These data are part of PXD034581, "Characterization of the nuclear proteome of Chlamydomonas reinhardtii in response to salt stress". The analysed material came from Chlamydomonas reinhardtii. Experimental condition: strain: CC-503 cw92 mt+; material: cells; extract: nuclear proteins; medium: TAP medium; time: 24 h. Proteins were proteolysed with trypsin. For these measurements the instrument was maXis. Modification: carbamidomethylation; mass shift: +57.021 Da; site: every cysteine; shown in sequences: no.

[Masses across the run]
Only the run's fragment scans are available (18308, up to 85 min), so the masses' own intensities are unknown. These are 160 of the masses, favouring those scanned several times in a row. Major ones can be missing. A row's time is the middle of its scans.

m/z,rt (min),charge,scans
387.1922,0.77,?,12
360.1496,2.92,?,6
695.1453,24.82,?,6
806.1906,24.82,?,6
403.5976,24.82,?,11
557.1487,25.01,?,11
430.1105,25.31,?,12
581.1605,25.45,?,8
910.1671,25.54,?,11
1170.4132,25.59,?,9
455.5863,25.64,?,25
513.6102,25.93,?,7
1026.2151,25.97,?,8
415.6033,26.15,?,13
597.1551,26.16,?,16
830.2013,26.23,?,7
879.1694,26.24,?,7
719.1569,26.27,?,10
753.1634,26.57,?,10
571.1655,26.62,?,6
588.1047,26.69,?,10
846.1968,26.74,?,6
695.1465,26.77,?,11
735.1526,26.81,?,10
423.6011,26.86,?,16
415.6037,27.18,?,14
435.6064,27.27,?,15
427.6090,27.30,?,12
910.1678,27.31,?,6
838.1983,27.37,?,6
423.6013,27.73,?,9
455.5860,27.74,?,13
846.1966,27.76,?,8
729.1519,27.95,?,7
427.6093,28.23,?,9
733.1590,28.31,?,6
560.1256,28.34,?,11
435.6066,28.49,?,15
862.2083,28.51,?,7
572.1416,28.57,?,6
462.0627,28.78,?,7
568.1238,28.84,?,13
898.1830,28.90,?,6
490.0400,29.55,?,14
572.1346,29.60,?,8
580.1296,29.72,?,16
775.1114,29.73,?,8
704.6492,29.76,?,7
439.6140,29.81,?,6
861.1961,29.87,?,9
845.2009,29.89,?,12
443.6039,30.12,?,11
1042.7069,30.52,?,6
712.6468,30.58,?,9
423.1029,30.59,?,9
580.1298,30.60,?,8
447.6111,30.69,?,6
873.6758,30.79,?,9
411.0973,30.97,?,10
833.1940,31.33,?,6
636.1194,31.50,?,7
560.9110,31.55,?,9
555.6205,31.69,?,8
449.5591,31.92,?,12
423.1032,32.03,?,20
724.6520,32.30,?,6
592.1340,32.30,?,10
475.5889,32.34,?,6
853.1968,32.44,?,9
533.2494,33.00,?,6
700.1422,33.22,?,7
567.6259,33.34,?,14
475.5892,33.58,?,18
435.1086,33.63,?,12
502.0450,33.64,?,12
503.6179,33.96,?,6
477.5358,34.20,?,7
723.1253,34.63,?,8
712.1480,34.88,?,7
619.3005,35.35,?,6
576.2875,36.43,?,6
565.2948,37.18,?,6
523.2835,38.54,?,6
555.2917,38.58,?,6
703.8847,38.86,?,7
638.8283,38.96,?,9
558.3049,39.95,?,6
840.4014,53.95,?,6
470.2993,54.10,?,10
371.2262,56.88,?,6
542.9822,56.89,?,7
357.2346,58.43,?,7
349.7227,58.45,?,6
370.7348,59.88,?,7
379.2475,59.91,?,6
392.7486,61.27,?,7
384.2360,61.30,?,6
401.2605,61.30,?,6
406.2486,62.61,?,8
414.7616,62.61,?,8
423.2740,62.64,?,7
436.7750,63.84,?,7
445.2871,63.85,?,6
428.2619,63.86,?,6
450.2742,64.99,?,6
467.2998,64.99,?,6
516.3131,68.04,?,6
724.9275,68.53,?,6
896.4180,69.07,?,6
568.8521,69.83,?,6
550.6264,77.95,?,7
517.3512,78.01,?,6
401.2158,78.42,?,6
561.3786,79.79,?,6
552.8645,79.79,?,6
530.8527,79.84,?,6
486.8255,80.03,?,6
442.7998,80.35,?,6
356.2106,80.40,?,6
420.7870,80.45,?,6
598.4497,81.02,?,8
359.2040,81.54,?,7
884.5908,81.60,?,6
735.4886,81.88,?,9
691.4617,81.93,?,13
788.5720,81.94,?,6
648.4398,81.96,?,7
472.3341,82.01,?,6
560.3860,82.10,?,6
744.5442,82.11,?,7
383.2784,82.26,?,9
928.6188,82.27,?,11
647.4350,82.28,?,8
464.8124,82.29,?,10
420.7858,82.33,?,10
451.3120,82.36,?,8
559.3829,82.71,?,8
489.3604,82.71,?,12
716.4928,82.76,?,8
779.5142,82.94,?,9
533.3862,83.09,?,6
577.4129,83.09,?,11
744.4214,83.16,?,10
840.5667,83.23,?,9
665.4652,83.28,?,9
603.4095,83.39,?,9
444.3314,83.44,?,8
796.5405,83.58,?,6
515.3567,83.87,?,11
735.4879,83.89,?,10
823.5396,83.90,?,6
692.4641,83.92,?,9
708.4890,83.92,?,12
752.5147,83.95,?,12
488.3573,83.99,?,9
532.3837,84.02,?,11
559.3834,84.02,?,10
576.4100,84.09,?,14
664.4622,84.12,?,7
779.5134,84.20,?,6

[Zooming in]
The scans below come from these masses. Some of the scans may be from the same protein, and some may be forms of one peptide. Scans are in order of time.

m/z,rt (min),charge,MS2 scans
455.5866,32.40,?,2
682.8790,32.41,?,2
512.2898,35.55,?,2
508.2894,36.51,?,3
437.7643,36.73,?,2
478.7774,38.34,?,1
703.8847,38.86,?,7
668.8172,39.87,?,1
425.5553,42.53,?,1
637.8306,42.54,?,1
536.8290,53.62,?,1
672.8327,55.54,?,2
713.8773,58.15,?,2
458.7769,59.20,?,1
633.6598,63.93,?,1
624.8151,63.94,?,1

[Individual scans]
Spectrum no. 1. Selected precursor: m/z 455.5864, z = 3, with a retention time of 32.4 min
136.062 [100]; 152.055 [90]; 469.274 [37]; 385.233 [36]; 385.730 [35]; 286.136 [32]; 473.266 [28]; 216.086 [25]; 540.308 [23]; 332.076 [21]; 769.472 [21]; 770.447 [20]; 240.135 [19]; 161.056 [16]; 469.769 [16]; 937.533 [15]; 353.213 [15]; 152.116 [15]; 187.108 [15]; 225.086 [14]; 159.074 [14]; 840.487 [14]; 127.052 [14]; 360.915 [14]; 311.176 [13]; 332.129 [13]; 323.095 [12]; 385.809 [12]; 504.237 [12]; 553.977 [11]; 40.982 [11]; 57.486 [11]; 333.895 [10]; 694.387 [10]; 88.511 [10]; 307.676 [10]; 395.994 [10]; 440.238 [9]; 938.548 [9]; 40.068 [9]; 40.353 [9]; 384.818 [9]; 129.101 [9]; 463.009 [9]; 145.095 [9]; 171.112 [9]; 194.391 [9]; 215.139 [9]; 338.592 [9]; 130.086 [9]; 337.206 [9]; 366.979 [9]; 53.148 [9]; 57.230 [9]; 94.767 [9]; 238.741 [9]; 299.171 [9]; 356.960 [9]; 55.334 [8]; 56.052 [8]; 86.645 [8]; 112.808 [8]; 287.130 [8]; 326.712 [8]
Peaks accounted for: y10²⁺ at 469.27; y8²⁺ at 385.23; b3 at 286.14; y5 at 473.27; y12²⁺ at 540.31; y10 at 937.53; a2 at 159.07; y9 at 840.49; y1-H2O at 129.10; y3²⁺ at 145.10; y1-NH3 at 130.09
Top hit: ADVAAPAPAKSPAAK
Match confidence: very likely, 90%
Protein: Histone H1 (ch1, Q39576)

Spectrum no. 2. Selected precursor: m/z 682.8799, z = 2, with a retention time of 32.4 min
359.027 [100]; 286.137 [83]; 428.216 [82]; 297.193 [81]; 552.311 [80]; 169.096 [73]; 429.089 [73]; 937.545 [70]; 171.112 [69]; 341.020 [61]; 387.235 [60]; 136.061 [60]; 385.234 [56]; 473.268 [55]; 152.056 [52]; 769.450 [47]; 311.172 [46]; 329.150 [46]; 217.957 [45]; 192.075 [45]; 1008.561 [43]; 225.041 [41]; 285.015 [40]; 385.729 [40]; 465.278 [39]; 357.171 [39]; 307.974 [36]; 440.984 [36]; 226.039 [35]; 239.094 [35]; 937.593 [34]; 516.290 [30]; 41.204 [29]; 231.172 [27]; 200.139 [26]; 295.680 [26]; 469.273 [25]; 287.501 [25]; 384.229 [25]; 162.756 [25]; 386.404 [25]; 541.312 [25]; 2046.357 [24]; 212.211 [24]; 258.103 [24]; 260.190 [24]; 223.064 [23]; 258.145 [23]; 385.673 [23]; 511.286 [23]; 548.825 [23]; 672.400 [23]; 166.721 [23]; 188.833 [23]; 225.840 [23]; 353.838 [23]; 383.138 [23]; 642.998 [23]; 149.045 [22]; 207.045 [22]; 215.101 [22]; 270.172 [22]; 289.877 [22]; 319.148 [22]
The same neutral mass as scan 1, in a different charge state and at about the same time. The peaks in common include scan 1's b3, y5, y8²⁺, y10 and y10²⁺.
Peaks accounted for: b3 at 286.14; b5 at 428.22; internal-PAPAKS at 552.31; y10 at 937.55; y8²⁺ at 385.23; y5 at 473.27; y8 at 769.45; y11 at 1008.56; internal-PAPAK at 465.28; b4 at 357.17; y2-H2O at 200.14; y10²⁺ at 469.27; a3 at 258.15; y7 at 672.40
Top hit: ADVAAPAPAKSPAAK
Match confidence: very likely, 85%
Protein: Histone H1 (ch1, Q39576)

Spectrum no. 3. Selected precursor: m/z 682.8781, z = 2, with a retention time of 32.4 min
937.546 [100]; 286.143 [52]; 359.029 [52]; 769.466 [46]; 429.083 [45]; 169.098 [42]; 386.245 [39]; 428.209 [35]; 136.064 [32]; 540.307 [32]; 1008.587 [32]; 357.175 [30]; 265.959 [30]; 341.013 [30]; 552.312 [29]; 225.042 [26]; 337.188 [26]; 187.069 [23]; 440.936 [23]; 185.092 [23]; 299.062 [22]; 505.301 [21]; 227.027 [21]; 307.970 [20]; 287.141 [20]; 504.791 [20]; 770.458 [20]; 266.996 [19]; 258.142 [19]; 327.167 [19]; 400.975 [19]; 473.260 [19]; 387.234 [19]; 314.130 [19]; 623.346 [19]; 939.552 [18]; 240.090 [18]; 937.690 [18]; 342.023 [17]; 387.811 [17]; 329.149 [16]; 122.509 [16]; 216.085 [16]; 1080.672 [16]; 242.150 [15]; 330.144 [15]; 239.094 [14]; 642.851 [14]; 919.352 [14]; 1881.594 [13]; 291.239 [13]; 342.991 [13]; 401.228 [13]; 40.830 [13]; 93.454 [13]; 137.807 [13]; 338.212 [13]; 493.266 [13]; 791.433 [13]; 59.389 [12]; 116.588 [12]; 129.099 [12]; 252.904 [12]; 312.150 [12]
The same precursor as scan 2 and at about the same time. The peaks in common include that scan's b3, b4, b5, y8 and y10.
Peaks accounted for: y10 at 937.55; b3 at 286.14; y8 at 769.47; y4 at 386.25; b5 at 428.21; y12²⁺ at 540.31; y11 at 1008.59; b4 at 357.18; internal-PAPAKS at 552.31; internal-APAP at 337.19; b2 at 187.07; y11²⁺ at 504.79; a3 at 258.14; internal-SPAA at 327.17; internal-VAA at 242.15
Top hit: ADVAAPAPAKSPAAK
Match confidence: very likely, 90%
Protein: Histone H1 (ch1, Q39576)

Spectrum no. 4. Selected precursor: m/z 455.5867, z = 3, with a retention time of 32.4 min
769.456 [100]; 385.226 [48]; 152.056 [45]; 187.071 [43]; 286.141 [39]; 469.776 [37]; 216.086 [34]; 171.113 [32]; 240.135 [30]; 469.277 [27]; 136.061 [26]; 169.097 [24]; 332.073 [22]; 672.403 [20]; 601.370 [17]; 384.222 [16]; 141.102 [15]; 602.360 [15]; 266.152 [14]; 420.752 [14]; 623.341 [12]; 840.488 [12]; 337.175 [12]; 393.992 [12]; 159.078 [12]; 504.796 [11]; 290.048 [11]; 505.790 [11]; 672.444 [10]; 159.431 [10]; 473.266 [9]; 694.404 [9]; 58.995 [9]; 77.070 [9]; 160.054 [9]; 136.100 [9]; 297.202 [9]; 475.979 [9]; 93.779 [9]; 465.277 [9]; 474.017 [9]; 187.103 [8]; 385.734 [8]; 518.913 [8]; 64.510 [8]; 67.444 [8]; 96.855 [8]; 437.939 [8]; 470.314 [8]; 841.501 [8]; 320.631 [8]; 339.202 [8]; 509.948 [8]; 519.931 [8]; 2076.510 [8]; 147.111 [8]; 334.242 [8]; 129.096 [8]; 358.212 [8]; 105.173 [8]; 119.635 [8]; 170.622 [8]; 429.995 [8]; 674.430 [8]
Same precursor as scan 1 and at about the same time. Recurring here: that scan's b3, y5, y8²⁺, y9 and y10²⁺.
Peaks accounted for: y8 at 769.46; y8²⁺ at 385.23; b2 at 187.07; b3 at 286.14; internal-AAP at 240.14; y10²⁺ at 469.28; y7 at 672.40; y6 at 601.37; internal-PAKS at 384.22; internal-PAP at 266.15; y9²⁺ at 420.75; y9 at 840.49; a2 at 159.08; y11²⁺ at 504.80; y5 at 473.27; internal-VAAP at 339.20; y1 at 147.11
Top hit: ADVAAPAPAKSPAAK
Match confidence: near certain, 99%
Protein: Histone H1 (ch1, Q39576)

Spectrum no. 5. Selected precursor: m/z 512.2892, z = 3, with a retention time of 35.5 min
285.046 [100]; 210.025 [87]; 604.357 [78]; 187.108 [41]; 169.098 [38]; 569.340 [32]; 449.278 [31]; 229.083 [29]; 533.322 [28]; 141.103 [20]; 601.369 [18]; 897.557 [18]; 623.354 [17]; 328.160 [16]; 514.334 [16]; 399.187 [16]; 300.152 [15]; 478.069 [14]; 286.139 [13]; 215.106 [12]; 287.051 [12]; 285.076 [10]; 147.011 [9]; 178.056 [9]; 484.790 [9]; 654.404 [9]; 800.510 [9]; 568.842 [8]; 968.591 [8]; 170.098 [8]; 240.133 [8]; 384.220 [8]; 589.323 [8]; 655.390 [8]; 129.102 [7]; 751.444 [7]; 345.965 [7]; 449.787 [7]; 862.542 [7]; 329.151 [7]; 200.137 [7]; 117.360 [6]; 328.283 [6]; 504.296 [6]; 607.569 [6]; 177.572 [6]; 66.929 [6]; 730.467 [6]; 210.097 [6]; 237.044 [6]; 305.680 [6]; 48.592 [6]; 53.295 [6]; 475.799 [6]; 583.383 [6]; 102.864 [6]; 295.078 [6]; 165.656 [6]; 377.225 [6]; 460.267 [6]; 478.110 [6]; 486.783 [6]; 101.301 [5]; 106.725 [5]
Peaks accounted for: y13²⁺ at 604.36; y9²⁺ at 449.28; b2 at 229.08; y11²⁺ at 533.32; y6 at 601.37; y9 at 897.56; y5 at 514.33; b4 at 399.19; a3 at 300.15; internal-DVA at 286.14; y10²⁺ at 484.79; y8 at 800.51; y12²⁺ at 568.84; y10 at 968.59; internal-AAP at 240.13; y1-H2O at 129.10; y10-H2O²⁺ at 475.80
Top hit: [Acetyl]-ADVAAPAPAKSPAAKK
Match confidence: near certain, 99%
Protein: Histone H1 (ch1, Q39576)

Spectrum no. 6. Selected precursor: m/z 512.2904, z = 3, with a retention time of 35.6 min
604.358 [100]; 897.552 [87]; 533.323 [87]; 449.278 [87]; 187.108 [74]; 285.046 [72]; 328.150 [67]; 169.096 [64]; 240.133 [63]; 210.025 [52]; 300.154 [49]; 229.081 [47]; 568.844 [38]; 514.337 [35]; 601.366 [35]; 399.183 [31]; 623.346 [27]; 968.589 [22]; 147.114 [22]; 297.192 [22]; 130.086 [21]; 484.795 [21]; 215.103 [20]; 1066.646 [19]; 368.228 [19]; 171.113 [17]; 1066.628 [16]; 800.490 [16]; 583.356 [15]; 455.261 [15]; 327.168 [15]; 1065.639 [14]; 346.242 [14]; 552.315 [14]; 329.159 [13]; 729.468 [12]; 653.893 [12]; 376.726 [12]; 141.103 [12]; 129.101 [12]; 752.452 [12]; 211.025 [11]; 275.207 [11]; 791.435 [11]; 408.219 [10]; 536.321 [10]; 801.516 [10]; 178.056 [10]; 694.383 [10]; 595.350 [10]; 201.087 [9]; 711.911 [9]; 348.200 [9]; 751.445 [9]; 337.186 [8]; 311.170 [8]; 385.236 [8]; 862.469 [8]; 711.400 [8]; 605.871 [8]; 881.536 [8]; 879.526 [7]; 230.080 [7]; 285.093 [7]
Same precursor as scan 5 and at about the same time. Recurring here: that scan's y6, y9, y9²⁺, y10, y10²⁺, y11²⁺, y12²⁺ and y13²⁺.
Peaks accounted for: y13²⁺ at 604.36; y9 at 897.55; y11²⁺ at 533.32; y9²⁺ at 449.28; internal-DV-CO at 187.11; b3 at 328.15; internal-AP at 169.10; internal-AAP at 240.13; a3 at 300.15; b2 at 229.08; y12²⁺ at 568.84; y5 at 514.34; y6 at 601.37; b4 at 399.18; y10 at 968.59; y1 at 147.11; internal-PAK at 297.19; y1-NH3 at 130.09; y10²⁺ at 484.80; internal-DV at 215.10; internal-APAK at 368.23; internal-VA at 171.11; y8 at 800.49; y6-H2O at 583.36; internal-SPAA at 327.17; y11 at 1065.64; y3 at 346.24; internal-PAPAKS at 552.32; y7 at 729.47; y14²⁺ at 653.89; internal-AP-CO at 141.10; y1-H2O at 129.10; y2 at 275.21; y13-H2O²⁺ at 595.35; a2 at 201.09; internal-APAP at 337.19; internal-AAPA at 311.17; y15²⁺ at 711.40; y9-H2O at 879.53
Top hit: [Acetyl]-ADVAAPAPAKSPAAKK
Match confidence: near certain, 99%
Protein: Histone H1 (ch1, Q39576)

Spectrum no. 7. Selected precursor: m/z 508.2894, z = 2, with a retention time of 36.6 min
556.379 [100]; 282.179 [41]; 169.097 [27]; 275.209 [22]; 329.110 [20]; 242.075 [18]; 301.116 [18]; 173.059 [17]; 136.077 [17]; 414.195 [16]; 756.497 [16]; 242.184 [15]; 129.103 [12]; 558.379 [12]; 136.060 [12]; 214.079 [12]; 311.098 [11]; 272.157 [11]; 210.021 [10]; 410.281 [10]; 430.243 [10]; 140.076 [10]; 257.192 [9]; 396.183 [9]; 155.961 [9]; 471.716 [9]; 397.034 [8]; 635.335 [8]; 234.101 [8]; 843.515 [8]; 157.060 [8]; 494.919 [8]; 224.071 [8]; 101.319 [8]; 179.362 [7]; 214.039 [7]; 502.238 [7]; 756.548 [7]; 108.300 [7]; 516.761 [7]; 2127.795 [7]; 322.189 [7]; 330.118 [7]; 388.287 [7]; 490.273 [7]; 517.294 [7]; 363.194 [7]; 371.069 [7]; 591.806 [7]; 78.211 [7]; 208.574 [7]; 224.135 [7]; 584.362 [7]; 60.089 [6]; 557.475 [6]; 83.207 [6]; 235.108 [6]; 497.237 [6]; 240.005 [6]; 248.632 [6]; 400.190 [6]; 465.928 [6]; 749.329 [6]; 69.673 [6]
Peaks accounted for: y5 at 556.38; internal-IPA at 282.18; y2 at 275.21; b4-H2O at 329.11; b3-H2O at 242.08; y7 at 756.50; y1-H2O at 129.10; y8 at 843.52; y3 at 388.29
Top hit: DGSSIPAIKK
Match confidence: near certain, 99%
Protein: Histone H1 (ch1, Q39576)

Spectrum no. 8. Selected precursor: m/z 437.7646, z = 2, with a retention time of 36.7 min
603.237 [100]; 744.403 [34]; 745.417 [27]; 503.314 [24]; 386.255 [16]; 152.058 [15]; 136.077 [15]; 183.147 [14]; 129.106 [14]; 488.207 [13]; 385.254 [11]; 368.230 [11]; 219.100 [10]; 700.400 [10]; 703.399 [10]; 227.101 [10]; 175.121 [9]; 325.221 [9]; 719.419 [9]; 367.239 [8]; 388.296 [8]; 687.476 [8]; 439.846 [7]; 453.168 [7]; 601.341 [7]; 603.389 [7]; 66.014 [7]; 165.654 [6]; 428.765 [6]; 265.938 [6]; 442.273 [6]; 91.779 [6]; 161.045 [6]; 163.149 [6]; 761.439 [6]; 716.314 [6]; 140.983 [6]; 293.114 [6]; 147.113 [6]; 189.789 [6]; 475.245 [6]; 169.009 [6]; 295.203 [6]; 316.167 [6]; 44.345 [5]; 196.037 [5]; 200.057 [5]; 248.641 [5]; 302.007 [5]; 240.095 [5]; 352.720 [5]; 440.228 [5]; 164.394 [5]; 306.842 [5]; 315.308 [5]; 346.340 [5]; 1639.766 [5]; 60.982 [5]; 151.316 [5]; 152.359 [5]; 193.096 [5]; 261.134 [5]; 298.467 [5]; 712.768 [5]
Peaks accounted for: y6-NH3 at 744.40; imm(Y) at 136.08; y3 at 385.25; y3-NH3 at 368.23; y1 at 175.12; p-H2O²⁺ at 428.77; y6 at 761.44; b3-H2O at 316.17; y5²⁺ at 352.72
Top hit: IGYRPIR
Match confidence: long shot, 30%
Lower-ranked matches: TKRSQVR (long shot, 20%)
More than one sequence is compatible with the scan.

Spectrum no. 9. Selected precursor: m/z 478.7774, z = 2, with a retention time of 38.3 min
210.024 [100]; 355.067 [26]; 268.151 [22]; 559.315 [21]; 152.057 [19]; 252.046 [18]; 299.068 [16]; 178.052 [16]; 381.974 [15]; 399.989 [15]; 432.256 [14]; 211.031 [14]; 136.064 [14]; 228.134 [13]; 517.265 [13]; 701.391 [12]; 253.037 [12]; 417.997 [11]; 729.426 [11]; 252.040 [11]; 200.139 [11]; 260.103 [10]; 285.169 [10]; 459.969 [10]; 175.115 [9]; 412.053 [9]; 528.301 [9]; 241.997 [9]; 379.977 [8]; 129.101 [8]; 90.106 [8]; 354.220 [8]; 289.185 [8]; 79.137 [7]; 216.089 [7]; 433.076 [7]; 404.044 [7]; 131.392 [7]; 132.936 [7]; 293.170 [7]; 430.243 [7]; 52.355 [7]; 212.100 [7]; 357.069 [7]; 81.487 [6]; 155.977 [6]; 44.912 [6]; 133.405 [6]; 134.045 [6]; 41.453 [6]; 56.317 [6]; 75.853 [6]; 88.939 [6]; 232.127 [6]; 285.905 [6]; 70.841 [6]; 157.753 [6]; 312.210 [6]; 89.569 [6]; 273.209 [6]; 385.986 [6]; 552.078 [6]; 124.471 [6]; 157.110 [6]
Peaks accounted for: y6 at 559.32; b2 at 228.13; y8 at 729.43; a2 at 200.14; y1-H2O at 129.10; y3 at 289.19
Top hit: LNVAQAAAAK
Match confidence: very likely, 90%
Protein: SET domain-containing protein (CHLRE_09g393728v5, A0A2K3DEE8)

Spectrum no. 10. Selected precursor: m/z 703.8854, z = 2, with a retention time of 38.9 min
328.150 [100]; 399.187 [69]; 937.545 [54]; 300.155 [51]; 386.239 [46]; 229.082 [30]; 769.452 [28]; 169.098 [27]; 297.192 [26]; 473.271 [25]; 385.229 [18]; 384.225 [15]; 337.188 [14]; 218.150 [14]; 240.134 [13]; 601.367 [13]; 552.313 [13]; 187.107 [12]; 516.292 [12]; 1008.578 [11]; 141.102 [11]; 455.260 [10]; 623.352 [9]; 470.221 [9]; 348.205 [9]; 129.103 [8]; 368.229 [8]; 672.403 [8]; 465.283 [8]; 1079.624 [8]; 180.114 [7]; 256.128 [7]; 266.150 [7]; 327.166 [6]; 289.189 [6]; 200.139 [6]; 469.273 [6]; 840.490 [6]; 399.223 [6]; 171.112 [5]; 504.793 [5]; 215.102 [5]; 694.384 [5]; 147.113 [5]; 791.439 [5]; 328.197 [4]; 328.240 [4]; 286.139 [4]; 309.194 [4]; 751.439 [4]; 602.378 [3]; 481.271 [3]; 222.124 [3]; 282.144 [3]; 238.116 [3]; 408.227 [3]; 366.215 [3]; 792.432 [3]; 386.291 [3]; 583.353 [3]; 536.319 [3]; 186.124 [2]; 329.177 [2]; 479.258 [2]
Compared with scan 2, this peptide measures about 42.01 Da heavier. Recurring here: scan 2's y5, y7, y8, y8²⁺, y10, y10²⁺ and y11. Shifted by that mass: that scan's b3 to 328.15, b4 to 399.19, b5 to 470.22.
Peaks accounted for: b3 at 328.15; b4 at 399.19; y10 at 937.55; a3 at 300.16; y4 at 386.24; b2 at 229.08; y8 at 769.45; internal-AP at 169.10; internal-PAK at 297.19; y5 at 473.27; y8²⁺ at 385.23; internal-PAKS at 384.23; internal-APAP at 337.19; y2 at 218.15; internal-AAP at 240.13; y6 at 601.37; internal-PAPAKS at 552.31; internal-DV-CO at 187.11; y11 at 1008.58; internal-AP-CO at 141.10; y5-H2O at 455.26; b5 at 470.22; y1-H2O at 129.10; y4-H2O at 368.23; y7 at 672.40; internal-PAPAK at 465.28; y12 at 1079.62; internal-SPA at 256.13; internal-PAP at 266.15; internal-SPAA at 327.17; y3 at 289.19; y2-H2O at 200.14; y10²⁺ at 469.27; y9 at 840.49; internal-VA at 171.11; y11²⁺ at 504.79; internal-DV at 215.10; y1 at 147.11; y7-NH3²⁺ at 328.20; internal-DVA at 286.14; y8-H2O at 751.44; internal-SPA-H2O at 238.12; y6-H2O at 583.35
Top hit: [Acetyl]-ADVAAPAPAKSPAAK
Match confidence: near certain, 99%
Protein: Histone H1 (ch1, Q39576)

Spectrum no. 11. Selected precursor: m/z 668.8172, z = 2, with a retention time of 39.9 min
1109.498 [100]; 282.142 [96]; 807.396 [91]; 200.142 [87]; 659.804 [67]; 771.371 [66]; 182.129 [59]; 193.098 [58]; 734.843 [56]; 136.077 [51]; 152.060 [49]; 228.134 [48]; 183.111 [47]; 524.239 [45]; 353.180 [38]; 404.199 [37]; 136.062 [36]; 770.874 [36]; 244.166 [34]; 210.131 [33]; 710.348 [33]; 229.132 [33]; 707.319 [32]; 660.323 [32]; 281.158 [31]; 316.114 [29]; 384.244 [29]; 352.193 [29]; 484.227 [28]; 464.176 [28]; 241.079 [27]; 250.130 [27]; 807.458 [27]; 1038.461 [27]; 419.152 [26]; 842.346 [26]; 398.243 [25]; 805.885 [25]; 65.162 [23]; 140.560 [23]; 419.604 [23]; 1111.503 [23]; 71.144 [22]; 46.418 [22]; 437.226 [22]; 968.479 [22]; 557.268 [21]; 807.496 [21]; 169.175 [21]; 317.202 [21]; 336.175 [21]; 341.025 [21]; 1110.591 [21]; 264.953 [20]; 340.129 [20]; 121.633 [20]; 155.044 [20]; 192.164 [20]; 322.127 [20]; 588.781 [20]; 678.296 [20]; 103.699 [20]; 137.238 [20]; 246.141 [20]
Peaks accounted for: y10 at 1109.50; b3-NH3 at 282.14; y7 at 807.40; a2 at 200.14; p-H2O²⁺ at 659.80; imm(Y) at 136.08; b2 at 228.13; y4 at 524.24; b4-NH3 at 353.18; y7²⁺ at 404.20; y6 at 710.35; b3-H2O at 281.16; b4-H2O at 352.19; y8²⁺ at 484.23; y9 at 1038.46
Top hit: QVAACPVSGYER
Match confidence: near certain, 99%
Protein: DNA-directed RNA polymerase subunit (CHLRE_01g018000v5, A8HPP5)

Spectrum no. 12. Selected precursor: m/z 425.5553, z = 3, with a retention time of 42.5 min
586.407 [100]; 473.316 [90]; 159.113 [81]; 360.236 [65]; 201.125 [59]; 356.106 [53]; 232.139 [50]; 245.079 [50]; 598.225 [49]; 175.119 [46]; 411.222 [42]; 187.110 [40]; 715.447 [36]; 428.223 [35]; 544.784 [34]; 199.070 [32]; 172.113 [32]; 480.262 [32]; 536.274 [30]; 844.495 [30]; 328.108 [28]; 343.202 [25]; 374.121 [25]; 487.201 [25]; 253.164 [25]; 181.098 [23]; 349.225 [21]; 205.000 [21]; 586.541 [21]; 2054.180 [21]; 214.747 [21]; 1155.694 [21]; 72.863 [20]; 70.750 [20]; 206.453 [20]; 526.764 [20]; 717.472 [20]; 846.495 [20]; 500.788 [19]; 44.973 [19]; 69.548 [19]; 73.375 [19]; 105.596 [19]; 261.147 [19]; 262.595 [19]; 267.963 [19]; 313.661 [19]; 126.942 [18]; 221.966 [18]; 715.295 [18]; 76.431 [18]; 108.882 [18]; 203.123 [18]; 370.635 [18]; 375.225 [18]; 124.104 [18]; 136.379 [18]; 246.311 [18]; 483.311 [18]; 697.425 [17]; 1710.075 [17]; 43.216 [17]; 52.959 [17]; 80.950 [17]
Peaks accounted for: y5 at 586.41; y4 at 473.32; a2 at 159.11; y3 at 360.24; y2 at 232.14; y1 at 175.12; b2 at 187.11; y6 at 715.45; y9²⁺ at 544.78; y8²⁺ at 480.26; y9-NH3²⁺ at 536.27; y7 at 844.50; internal-EDE at 374.12; internal-DEEL at 487.20; y6-H2O²⁺ at 349.23; y6-H2O at 697.43
Top hit: SVEDEELLKGR
Match confidence: near certain, 99%
Protein: DNA-directed RNA polymerase subunit (CHLRE_01g018000v5, A8HPP5)

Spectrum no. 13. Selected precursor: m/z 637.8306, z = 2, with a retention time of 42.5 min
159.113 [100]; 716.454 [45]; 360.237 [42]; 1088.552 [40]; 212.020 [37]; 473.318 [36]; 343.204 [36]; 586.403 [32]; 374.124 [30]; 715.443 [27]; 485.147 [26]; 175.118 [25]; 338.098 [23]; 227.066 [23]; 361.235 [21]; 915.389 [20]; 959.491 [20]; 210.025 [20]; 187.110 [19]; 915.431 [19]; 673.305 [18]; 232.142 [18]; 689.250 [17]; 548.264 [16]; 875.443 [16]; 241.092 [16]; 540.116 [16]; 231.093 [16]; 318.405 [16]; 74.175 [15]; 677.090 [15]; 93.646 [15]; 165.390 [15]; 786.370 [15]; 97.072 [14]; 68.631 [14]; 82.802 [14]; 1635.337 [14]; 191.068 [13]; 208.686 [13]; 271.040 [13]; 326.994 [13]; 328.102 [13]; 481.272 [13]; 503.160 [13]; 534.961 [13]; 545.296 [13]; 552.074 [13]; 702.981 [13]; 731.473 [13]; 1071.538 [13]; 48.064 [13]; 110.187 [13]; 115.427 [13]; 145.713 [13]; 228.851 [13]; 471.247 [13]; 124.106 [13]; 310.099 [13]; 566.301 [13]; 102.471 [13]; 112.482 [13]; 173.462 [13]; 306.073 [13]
The same neutral mass as scan 12, in a different charge state and at about the same time. The peaks in common include scan 12's b2, y1, y2, y3, y4, y5 and y6.
Peaks accounted for: a2 at 159.11; y3 at 360.24; y9 at 1088.55; y4 at 473.32; y3-NH3 at 343.20; y5 at 586.40; y6 at 715.44; y1 at 175.12; b2 at 187.11; b8 at 915.43; y2 at 232.14; b6 at 689.25; internal-EDEE at 503.16; y9-NH3 at 1071.54; y8-H2O²⁺ at 471.25
Top hit: SVEDEELLKGR
Match confidence: near certain, 99%
Protein: DNA-directed RNA polymerase subunit (CHLRE_01g018000v5, A8HPP5)

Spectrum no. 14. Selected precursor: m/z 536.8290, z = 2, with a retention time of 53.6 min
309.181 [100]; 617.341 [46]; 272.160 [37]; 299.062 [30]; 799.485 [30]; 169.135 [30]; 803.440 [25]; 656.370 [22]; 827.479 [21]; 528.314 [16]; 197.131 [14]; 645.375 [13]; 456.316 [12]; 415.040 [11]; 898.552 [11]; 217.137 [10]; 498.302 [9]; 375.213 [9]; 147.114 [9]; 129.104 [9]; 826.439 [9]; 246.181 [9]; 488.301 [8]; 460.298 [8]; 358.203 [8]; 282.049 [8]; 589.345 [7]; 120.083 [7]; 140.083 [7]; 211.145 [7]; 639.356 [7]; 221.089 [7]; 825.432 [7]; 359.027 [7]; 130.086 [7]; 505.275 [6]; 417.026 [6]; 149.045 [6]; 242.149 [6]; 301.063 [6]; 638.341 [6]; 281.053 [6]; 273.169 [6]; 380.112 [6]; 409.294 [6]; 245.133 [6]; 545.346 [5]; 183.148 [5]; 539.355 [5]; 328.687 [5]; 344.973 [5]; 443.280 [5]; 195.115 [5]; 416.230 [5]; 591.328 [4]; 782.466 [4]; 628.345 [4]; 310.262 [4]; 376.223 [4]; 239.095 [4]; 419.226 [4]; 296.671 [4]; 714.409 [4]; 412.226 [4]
Peaks accounted for: b5 at 617.34; a7 at 799.49; b7 at 827.48; p-NH3²⁺ at 528.31; y4 at 456.32; y8-H2O at 898.55; b3 at 375.21; y1 at 147.11; y1-H2O at 129.10; y2 at 246.18; b4 at 488.30; a5 at 589.35; imm(F) at 120.08; y1-NH3 at 130.09
Top hit: RFALEPLVK
Match confidence: near certain, 99%
Protein: DNA-directed RNA polymerase subunit (CHLRE_01g018000v5, A8HPP5)

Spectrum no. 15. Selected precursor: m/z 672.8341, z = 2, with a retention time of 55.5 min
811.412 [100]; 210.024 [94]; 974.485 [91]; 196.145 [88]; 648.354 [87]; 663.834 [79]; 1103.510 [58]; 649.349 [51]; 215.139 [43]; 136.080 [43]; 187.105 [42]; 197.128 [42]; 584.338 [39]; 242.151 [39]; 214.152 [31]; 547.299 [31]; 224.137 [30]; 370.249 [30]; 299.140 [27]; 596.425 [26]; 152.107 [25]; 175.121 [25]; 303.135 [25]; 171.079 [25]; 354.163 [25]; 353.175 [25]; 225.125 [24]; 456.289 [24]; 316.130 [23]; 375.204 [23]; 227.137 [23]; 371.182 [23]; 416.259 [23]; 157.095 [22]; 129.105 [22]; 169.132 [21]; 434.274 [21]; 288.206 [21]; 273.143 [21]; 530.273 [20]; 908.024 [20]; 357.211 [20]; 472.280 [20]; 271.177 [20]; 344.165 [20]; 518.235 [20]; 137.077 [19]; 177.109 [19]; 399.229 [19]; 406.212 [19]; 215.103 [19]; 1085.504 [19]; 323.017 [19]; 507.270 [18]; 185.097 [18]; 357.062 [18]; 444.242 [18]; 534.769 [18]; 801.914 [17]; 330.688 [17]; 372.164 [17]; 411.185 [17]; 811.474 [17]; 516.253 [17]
Peaks accounted for: y6 at 811.41; y7 at 974.49; y5 at 648.35; p-H2O²⁺ at 663.83; y8 at 1103.51; b2 at 242.15; a2 at 214.15; y4 at 547.30; b2-H2O at 224.14; y1 at 175.12; b3-NH3 at 354.16; b2-NH3 at 225.13; y3 at 416.26; y2 at 288.21; y4-NH3 at 530.27; y2-NH3 at 271.18; y3-NH3 at 399.23; y6²⁺ at 406.21; y8-H2O at 1085.50; b4-H2O at 516.25
Top hit: QLEYYTMQLR
Match confidence: near certain, 99%
Protein: DNA-directed RNA polymerase subunit (CHLRE_01g018000v5, A8HPP5)

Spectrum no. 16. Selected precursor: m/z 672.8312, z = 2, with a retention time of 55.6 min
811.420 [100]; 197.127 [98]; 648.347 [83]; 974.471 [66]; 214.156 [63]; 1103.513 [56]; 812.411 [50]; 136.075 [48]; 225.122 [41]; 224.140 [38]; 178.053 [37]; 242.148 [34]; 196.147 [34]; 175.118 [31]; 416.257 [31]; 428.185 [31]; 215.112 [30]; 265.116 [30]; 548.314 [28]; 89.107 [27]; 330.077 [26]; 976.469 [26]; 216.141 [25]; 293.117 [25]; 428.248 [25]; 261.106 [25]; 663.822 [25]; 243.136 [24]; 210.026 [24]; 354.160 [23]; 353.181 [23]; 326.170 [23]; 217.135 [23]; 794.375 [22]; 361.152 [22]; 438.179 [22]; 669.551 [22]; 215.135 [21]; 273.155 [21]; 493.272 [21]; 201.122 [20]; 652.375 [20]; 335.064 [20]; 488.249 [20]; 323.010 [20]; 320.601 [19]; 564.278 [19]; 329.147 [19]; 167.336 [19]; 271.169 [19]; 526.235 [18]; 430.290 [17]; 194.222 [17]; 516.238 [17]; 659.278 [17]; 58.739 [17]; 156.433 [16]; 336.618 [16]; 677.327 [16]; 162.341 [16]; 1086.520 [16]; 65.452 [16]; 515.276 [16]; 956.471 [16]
The same precursor as scan 15 and at about the same time. Recurring here: scan 15's b2, y1, y3, y5, y7 and y8.
Peaks accounted for: y5 at 648.35; y7 at 974.47; a2 at 214.16; y8 at 1103.51; imm(Y) at 136.08; b2-NH3 at 225.12; b2-H2O at 224.14; b2 at 242.15; y1 at 175.12; y3 at 416.26; p-H2O²⁺ at 663.82; b3-NH3 at 354.16; b3-H2O at 353.18; y6-NH3 at 794.38; internal-TMQ at 361.15; b4-H2O at 516.24
Top hit: QLEYYTMQLR
Match confidence: near certain, 99%
Protein: DNA-directed RNA polymerase subunit (CHLRE_01g018000v5, A8HPP5)

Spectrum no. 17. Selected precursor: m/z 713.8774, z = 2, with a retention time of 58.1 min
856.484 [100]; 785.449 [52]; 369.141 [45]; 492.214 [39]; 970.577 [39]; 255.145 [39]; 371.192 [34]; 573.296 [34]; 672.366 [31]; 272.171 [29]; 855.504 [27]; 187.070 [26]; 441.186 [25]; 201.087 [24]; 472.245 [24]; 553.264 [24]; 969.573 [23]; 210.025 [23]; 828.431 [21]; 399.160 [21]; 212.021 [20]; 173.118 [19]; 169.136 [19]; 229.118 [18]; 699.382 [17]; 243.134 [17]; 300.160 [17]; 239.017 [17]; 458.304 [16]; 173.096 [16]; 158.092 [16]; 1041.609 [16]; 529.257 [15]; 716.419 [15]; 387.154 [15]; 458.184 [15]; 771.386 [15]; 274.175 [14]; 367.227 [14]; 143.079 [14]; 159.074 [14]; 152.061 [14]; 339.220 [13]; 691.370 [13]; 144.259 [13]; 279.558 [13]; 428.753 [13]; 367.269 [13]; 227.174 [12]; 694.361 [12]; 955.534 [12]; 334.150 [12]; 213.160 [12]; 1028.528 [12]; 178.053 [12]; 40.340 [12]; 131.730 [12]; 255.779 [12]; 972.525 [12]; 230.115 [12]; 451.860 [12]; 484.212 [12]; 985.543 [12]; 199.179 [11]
Peaks accounted for: y8 at 856.48; y7 at 785.45; b4-H2O at 369.14; y2-NH3 at 255.15; internal-ADAL at 371.19; y5 at 573.30; y6 at 672.37; y2 at 272.17; b2 at 201.09; y4 at 472.25; b6-H2O at 553.26; y9 at 969.57; y1-NH3 at 158.09; b4 at 387.15; b5 at 458.18; y8²⁺ at 428.75
Top hit: EAADALALVTAEPR
Match confidence: near certain, 99%
Protein: Flagellar radial spoke protein 2 (RSP2, Q6UBQ3)

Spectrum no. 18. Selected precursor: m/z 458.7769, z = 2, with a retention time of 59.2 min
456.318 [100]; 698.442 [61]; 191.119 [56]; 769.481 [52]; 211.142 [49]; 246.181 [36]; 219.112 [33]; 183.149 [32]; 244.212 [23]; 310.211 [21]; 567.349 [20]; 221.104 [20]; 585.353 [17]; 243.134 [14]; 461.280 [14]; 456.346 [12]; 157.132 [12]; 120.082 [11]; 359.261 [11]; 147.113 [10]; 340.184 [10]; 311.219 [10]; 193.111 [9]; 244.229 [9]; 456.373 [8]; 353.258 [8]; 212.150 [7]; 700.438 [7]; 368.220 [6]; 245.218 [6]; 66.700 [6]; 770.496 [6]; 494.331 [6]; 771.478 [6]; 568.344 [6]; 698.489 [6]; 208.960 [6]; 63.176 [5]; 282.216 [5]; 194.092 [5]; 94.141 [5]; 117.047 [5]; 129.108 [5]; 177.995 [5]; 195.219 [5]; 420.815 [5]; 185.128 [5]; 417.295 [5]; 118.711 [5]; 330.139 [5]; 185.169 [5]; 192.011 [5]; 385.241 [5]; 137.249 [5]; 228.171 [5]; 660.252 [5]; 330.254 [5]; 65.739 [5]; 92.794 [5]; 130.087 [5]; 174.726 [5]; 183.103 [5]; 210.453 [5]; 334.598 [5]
Relative to scan 14, this peptide measures about 156.10 Da lighter. Recurring here: scan 14's y1, y2 and y4. Shifted by that mass: that scan's b3 to 219.11 (b2 here).
Peaks accounted for: y4 at 456.32; y6 at 698.44; a2 at 191.12; y7 at 769.48; internal-PL at 211.14; y2 at 246.18; b2 at 219.11; internal-PL-CO at 183.15; internal-PLV at 310.21; y5-H2O at 567.35; y5 at 585.35; internal-LE at 243.13; internal-AL-CO at 157.13; imm(F) at 120.08; y3 at 359.26; y1 at 147.11; internal-LEP at 340.18; internal-AL at 185.13; y7²⁺ at 385.24; y2-H2O at 228.17; y1-NH3 at 130.09
Top hit: FALEPLVK
Match confidence: near certain, 99%
Protein: DNA-directed RNA polymerase subunit (CHLRE_01g018000v5, A8HPP5)

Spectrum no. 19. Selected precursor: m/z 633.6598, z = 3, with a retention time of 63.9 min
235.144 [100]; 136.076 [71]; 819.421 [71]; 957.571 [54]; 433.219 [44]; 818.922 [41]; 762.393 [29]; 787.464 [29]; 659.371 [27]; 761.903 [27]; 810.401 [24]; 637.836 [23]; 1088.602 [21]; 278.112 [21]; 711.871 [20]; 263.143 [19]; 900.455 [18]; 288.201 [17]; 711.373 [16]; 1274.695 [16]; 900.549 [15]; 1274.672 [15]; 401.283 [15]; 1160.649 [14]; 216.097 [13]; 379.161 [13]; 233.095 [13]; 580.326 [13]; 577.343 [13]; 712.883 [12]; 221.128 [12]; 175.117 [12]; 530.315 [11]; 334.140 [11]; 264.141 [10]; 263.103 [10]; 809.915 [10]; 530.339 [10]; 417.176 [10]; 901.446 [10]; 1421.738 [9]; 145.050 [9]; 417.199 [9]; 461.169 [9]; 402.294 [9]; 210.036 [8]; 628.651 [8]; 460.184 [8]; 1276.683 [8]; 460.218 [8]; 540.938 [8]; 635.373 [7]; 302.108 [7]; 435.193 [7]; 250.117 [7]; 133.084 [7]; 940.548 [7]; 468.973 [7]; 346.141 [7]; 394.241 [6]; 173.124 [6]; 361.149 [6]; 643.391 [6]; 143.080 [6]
Peaks accounted for: a2 at 235.14; imm(Y) at 136.08; y14²⁺ iso1 at 819.42; y8 at 957.57; y14²⁺ at 818.92; y6 at 787.46; y5 at 659.37; y13²⁺ at 761.90; y14-NH3²⁺ at 810.40; y11²⁺ at 637.84; y9 at 1088.60; internal-YN at 278.11; y12²⁺ iso1 at 711.87; b2 at 263.14; y15²⁺ at 900.46; y2 at 288.20; y12²⁺ at 711.37; y7 at 900.55; y11 at 1274.67; y3 at 401.28; internal-NT at 216.10; internal-YNT at 379.16; y10²⁺ at 580.33; y1 at 175.12; internal-FDA at 334.14; internal-FD at 263.10; y14-H2O²⁺ at 809.92; y4 at 530.34; y12 at 1421.74; b4-H2O at 460.22; internal-YN-CO at 250.12; y8-NH3 at 940.55; y6²⁺ at 394.24; internal-YNT-H2O at 361.15
Top hit: VYNTFDAMGLKEELLR
Match confidence: near certain, 99%
Protein: RNA helicase (CHLRE_03g199647v5, A0A2K3DZM1)

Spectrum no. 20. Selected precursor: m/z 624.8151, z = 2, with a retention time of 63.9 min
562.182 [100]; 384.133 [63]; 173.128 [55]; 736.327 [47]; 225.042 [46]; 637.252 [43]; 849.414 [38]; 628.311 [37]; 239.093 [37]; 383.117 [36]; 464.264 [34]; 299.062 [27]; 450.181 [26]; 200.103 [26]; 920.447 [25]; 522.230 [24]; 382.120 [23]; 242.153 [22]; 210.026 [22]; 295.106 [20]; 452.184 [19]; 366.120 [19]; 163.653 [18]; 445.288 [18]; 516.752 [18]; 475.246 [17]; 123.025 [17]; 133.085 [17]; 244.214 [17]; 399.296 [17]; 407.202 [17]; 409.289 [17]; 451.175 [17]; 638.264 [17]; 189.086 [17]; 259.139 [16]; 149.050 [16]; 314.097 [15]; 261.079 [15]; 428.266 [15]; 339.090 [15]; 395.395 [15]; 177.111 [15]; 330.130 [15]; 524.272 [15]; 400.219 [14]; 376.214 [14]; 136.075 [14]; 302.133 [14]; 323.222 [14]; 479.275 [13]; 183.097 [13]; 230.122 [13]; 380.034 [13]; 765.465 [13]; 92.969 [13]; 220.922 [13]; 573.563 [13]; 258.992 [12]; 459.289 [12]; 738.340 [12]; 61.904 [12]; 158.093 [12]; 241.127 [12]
Peaks accounted for: a2 at 173.13; y6 at 736.33; y5 at 637.25; y7 at 849.41; y8 at 920.45; y4 at 522.23; y3 at 407.20; y2-NH3 at 259.14; internal-VDD at 330.13; b4 at 400.22; y1-NH3 at 158.09
Top hit: SLQALVDDMTR
Match confidence: near certain, 99%
Protein: Coiled-coil domain-containing protein 39 (CCDC39, A8IQE0)

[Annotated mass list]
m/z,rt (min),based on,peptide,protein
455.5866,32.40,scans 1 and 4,ADVAAPAPAKSPAAK,ch1
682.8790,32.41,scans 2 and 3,ADVAAPAPAKSPAAK,ch1
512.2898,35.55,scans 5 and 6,[Acetyl]-ADVAAPAPAKSPAAKK,ch1
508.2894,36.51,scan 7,DGSSIPAIKK,ch1
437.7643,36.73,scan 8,IGYRPIR (only a guess),-
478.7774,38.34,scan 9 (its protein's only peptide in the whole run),LNVAQAAAAK,SET domain-containing protein (A0A2K3DEE8) (rests on one peptide)
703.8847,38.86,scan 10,[Acetyl]-ADVAAPAPAKSPAAK,ch1
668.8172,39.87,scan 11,QVAACPVSGYER,DNA-directed RNA polymerase subunit (A8HPP5)
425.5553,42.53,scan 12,SVEDEELLKGR,DNA-directed RNA polymerase subunit (A8HPP5)
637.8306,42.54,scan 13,SVEDEELLKGR,DNA-directed RNA polymerase subunit (A8HPP5)
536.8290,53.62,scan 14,RFALEPLVK,DNA-directed RNA polymerase subunit (A8HPP5)
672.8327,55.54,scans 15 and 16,QLEYYTMQLR,DNA-directed RNA polymerase subunit (A8HPP5)
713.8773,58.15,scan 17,EAADALALVTAEPR,RSP2
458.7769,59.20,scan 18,FALEPLVK,DNA-directed RNA polymerase subunit (A8HPP5)
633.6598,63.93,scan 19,VYNTFDAMGLKEELLR,RNA helicase (A0A2K3DZM1)
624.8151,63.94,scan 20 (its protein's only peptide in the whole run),SLQALVDDMTR,CCDC39 (rests on one peptide)

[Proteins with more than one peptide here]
- Scans 1, 2, 3, 4, 5, 6, 7 and 10: 3 peptides of Histone H1 (ch1, Q39576). These scans cover residues 2-17 and 45-54 of its 232 residues.
- Scans 11, 12, 13, 14, 15, 16 and 18: 5 peptides of DNA-directed RNA polymerase subunit (CHLRE_01g018000v5, A8HPP5). These scans cover residues 24-35, 57-76 and 92-101 of its 124 residues.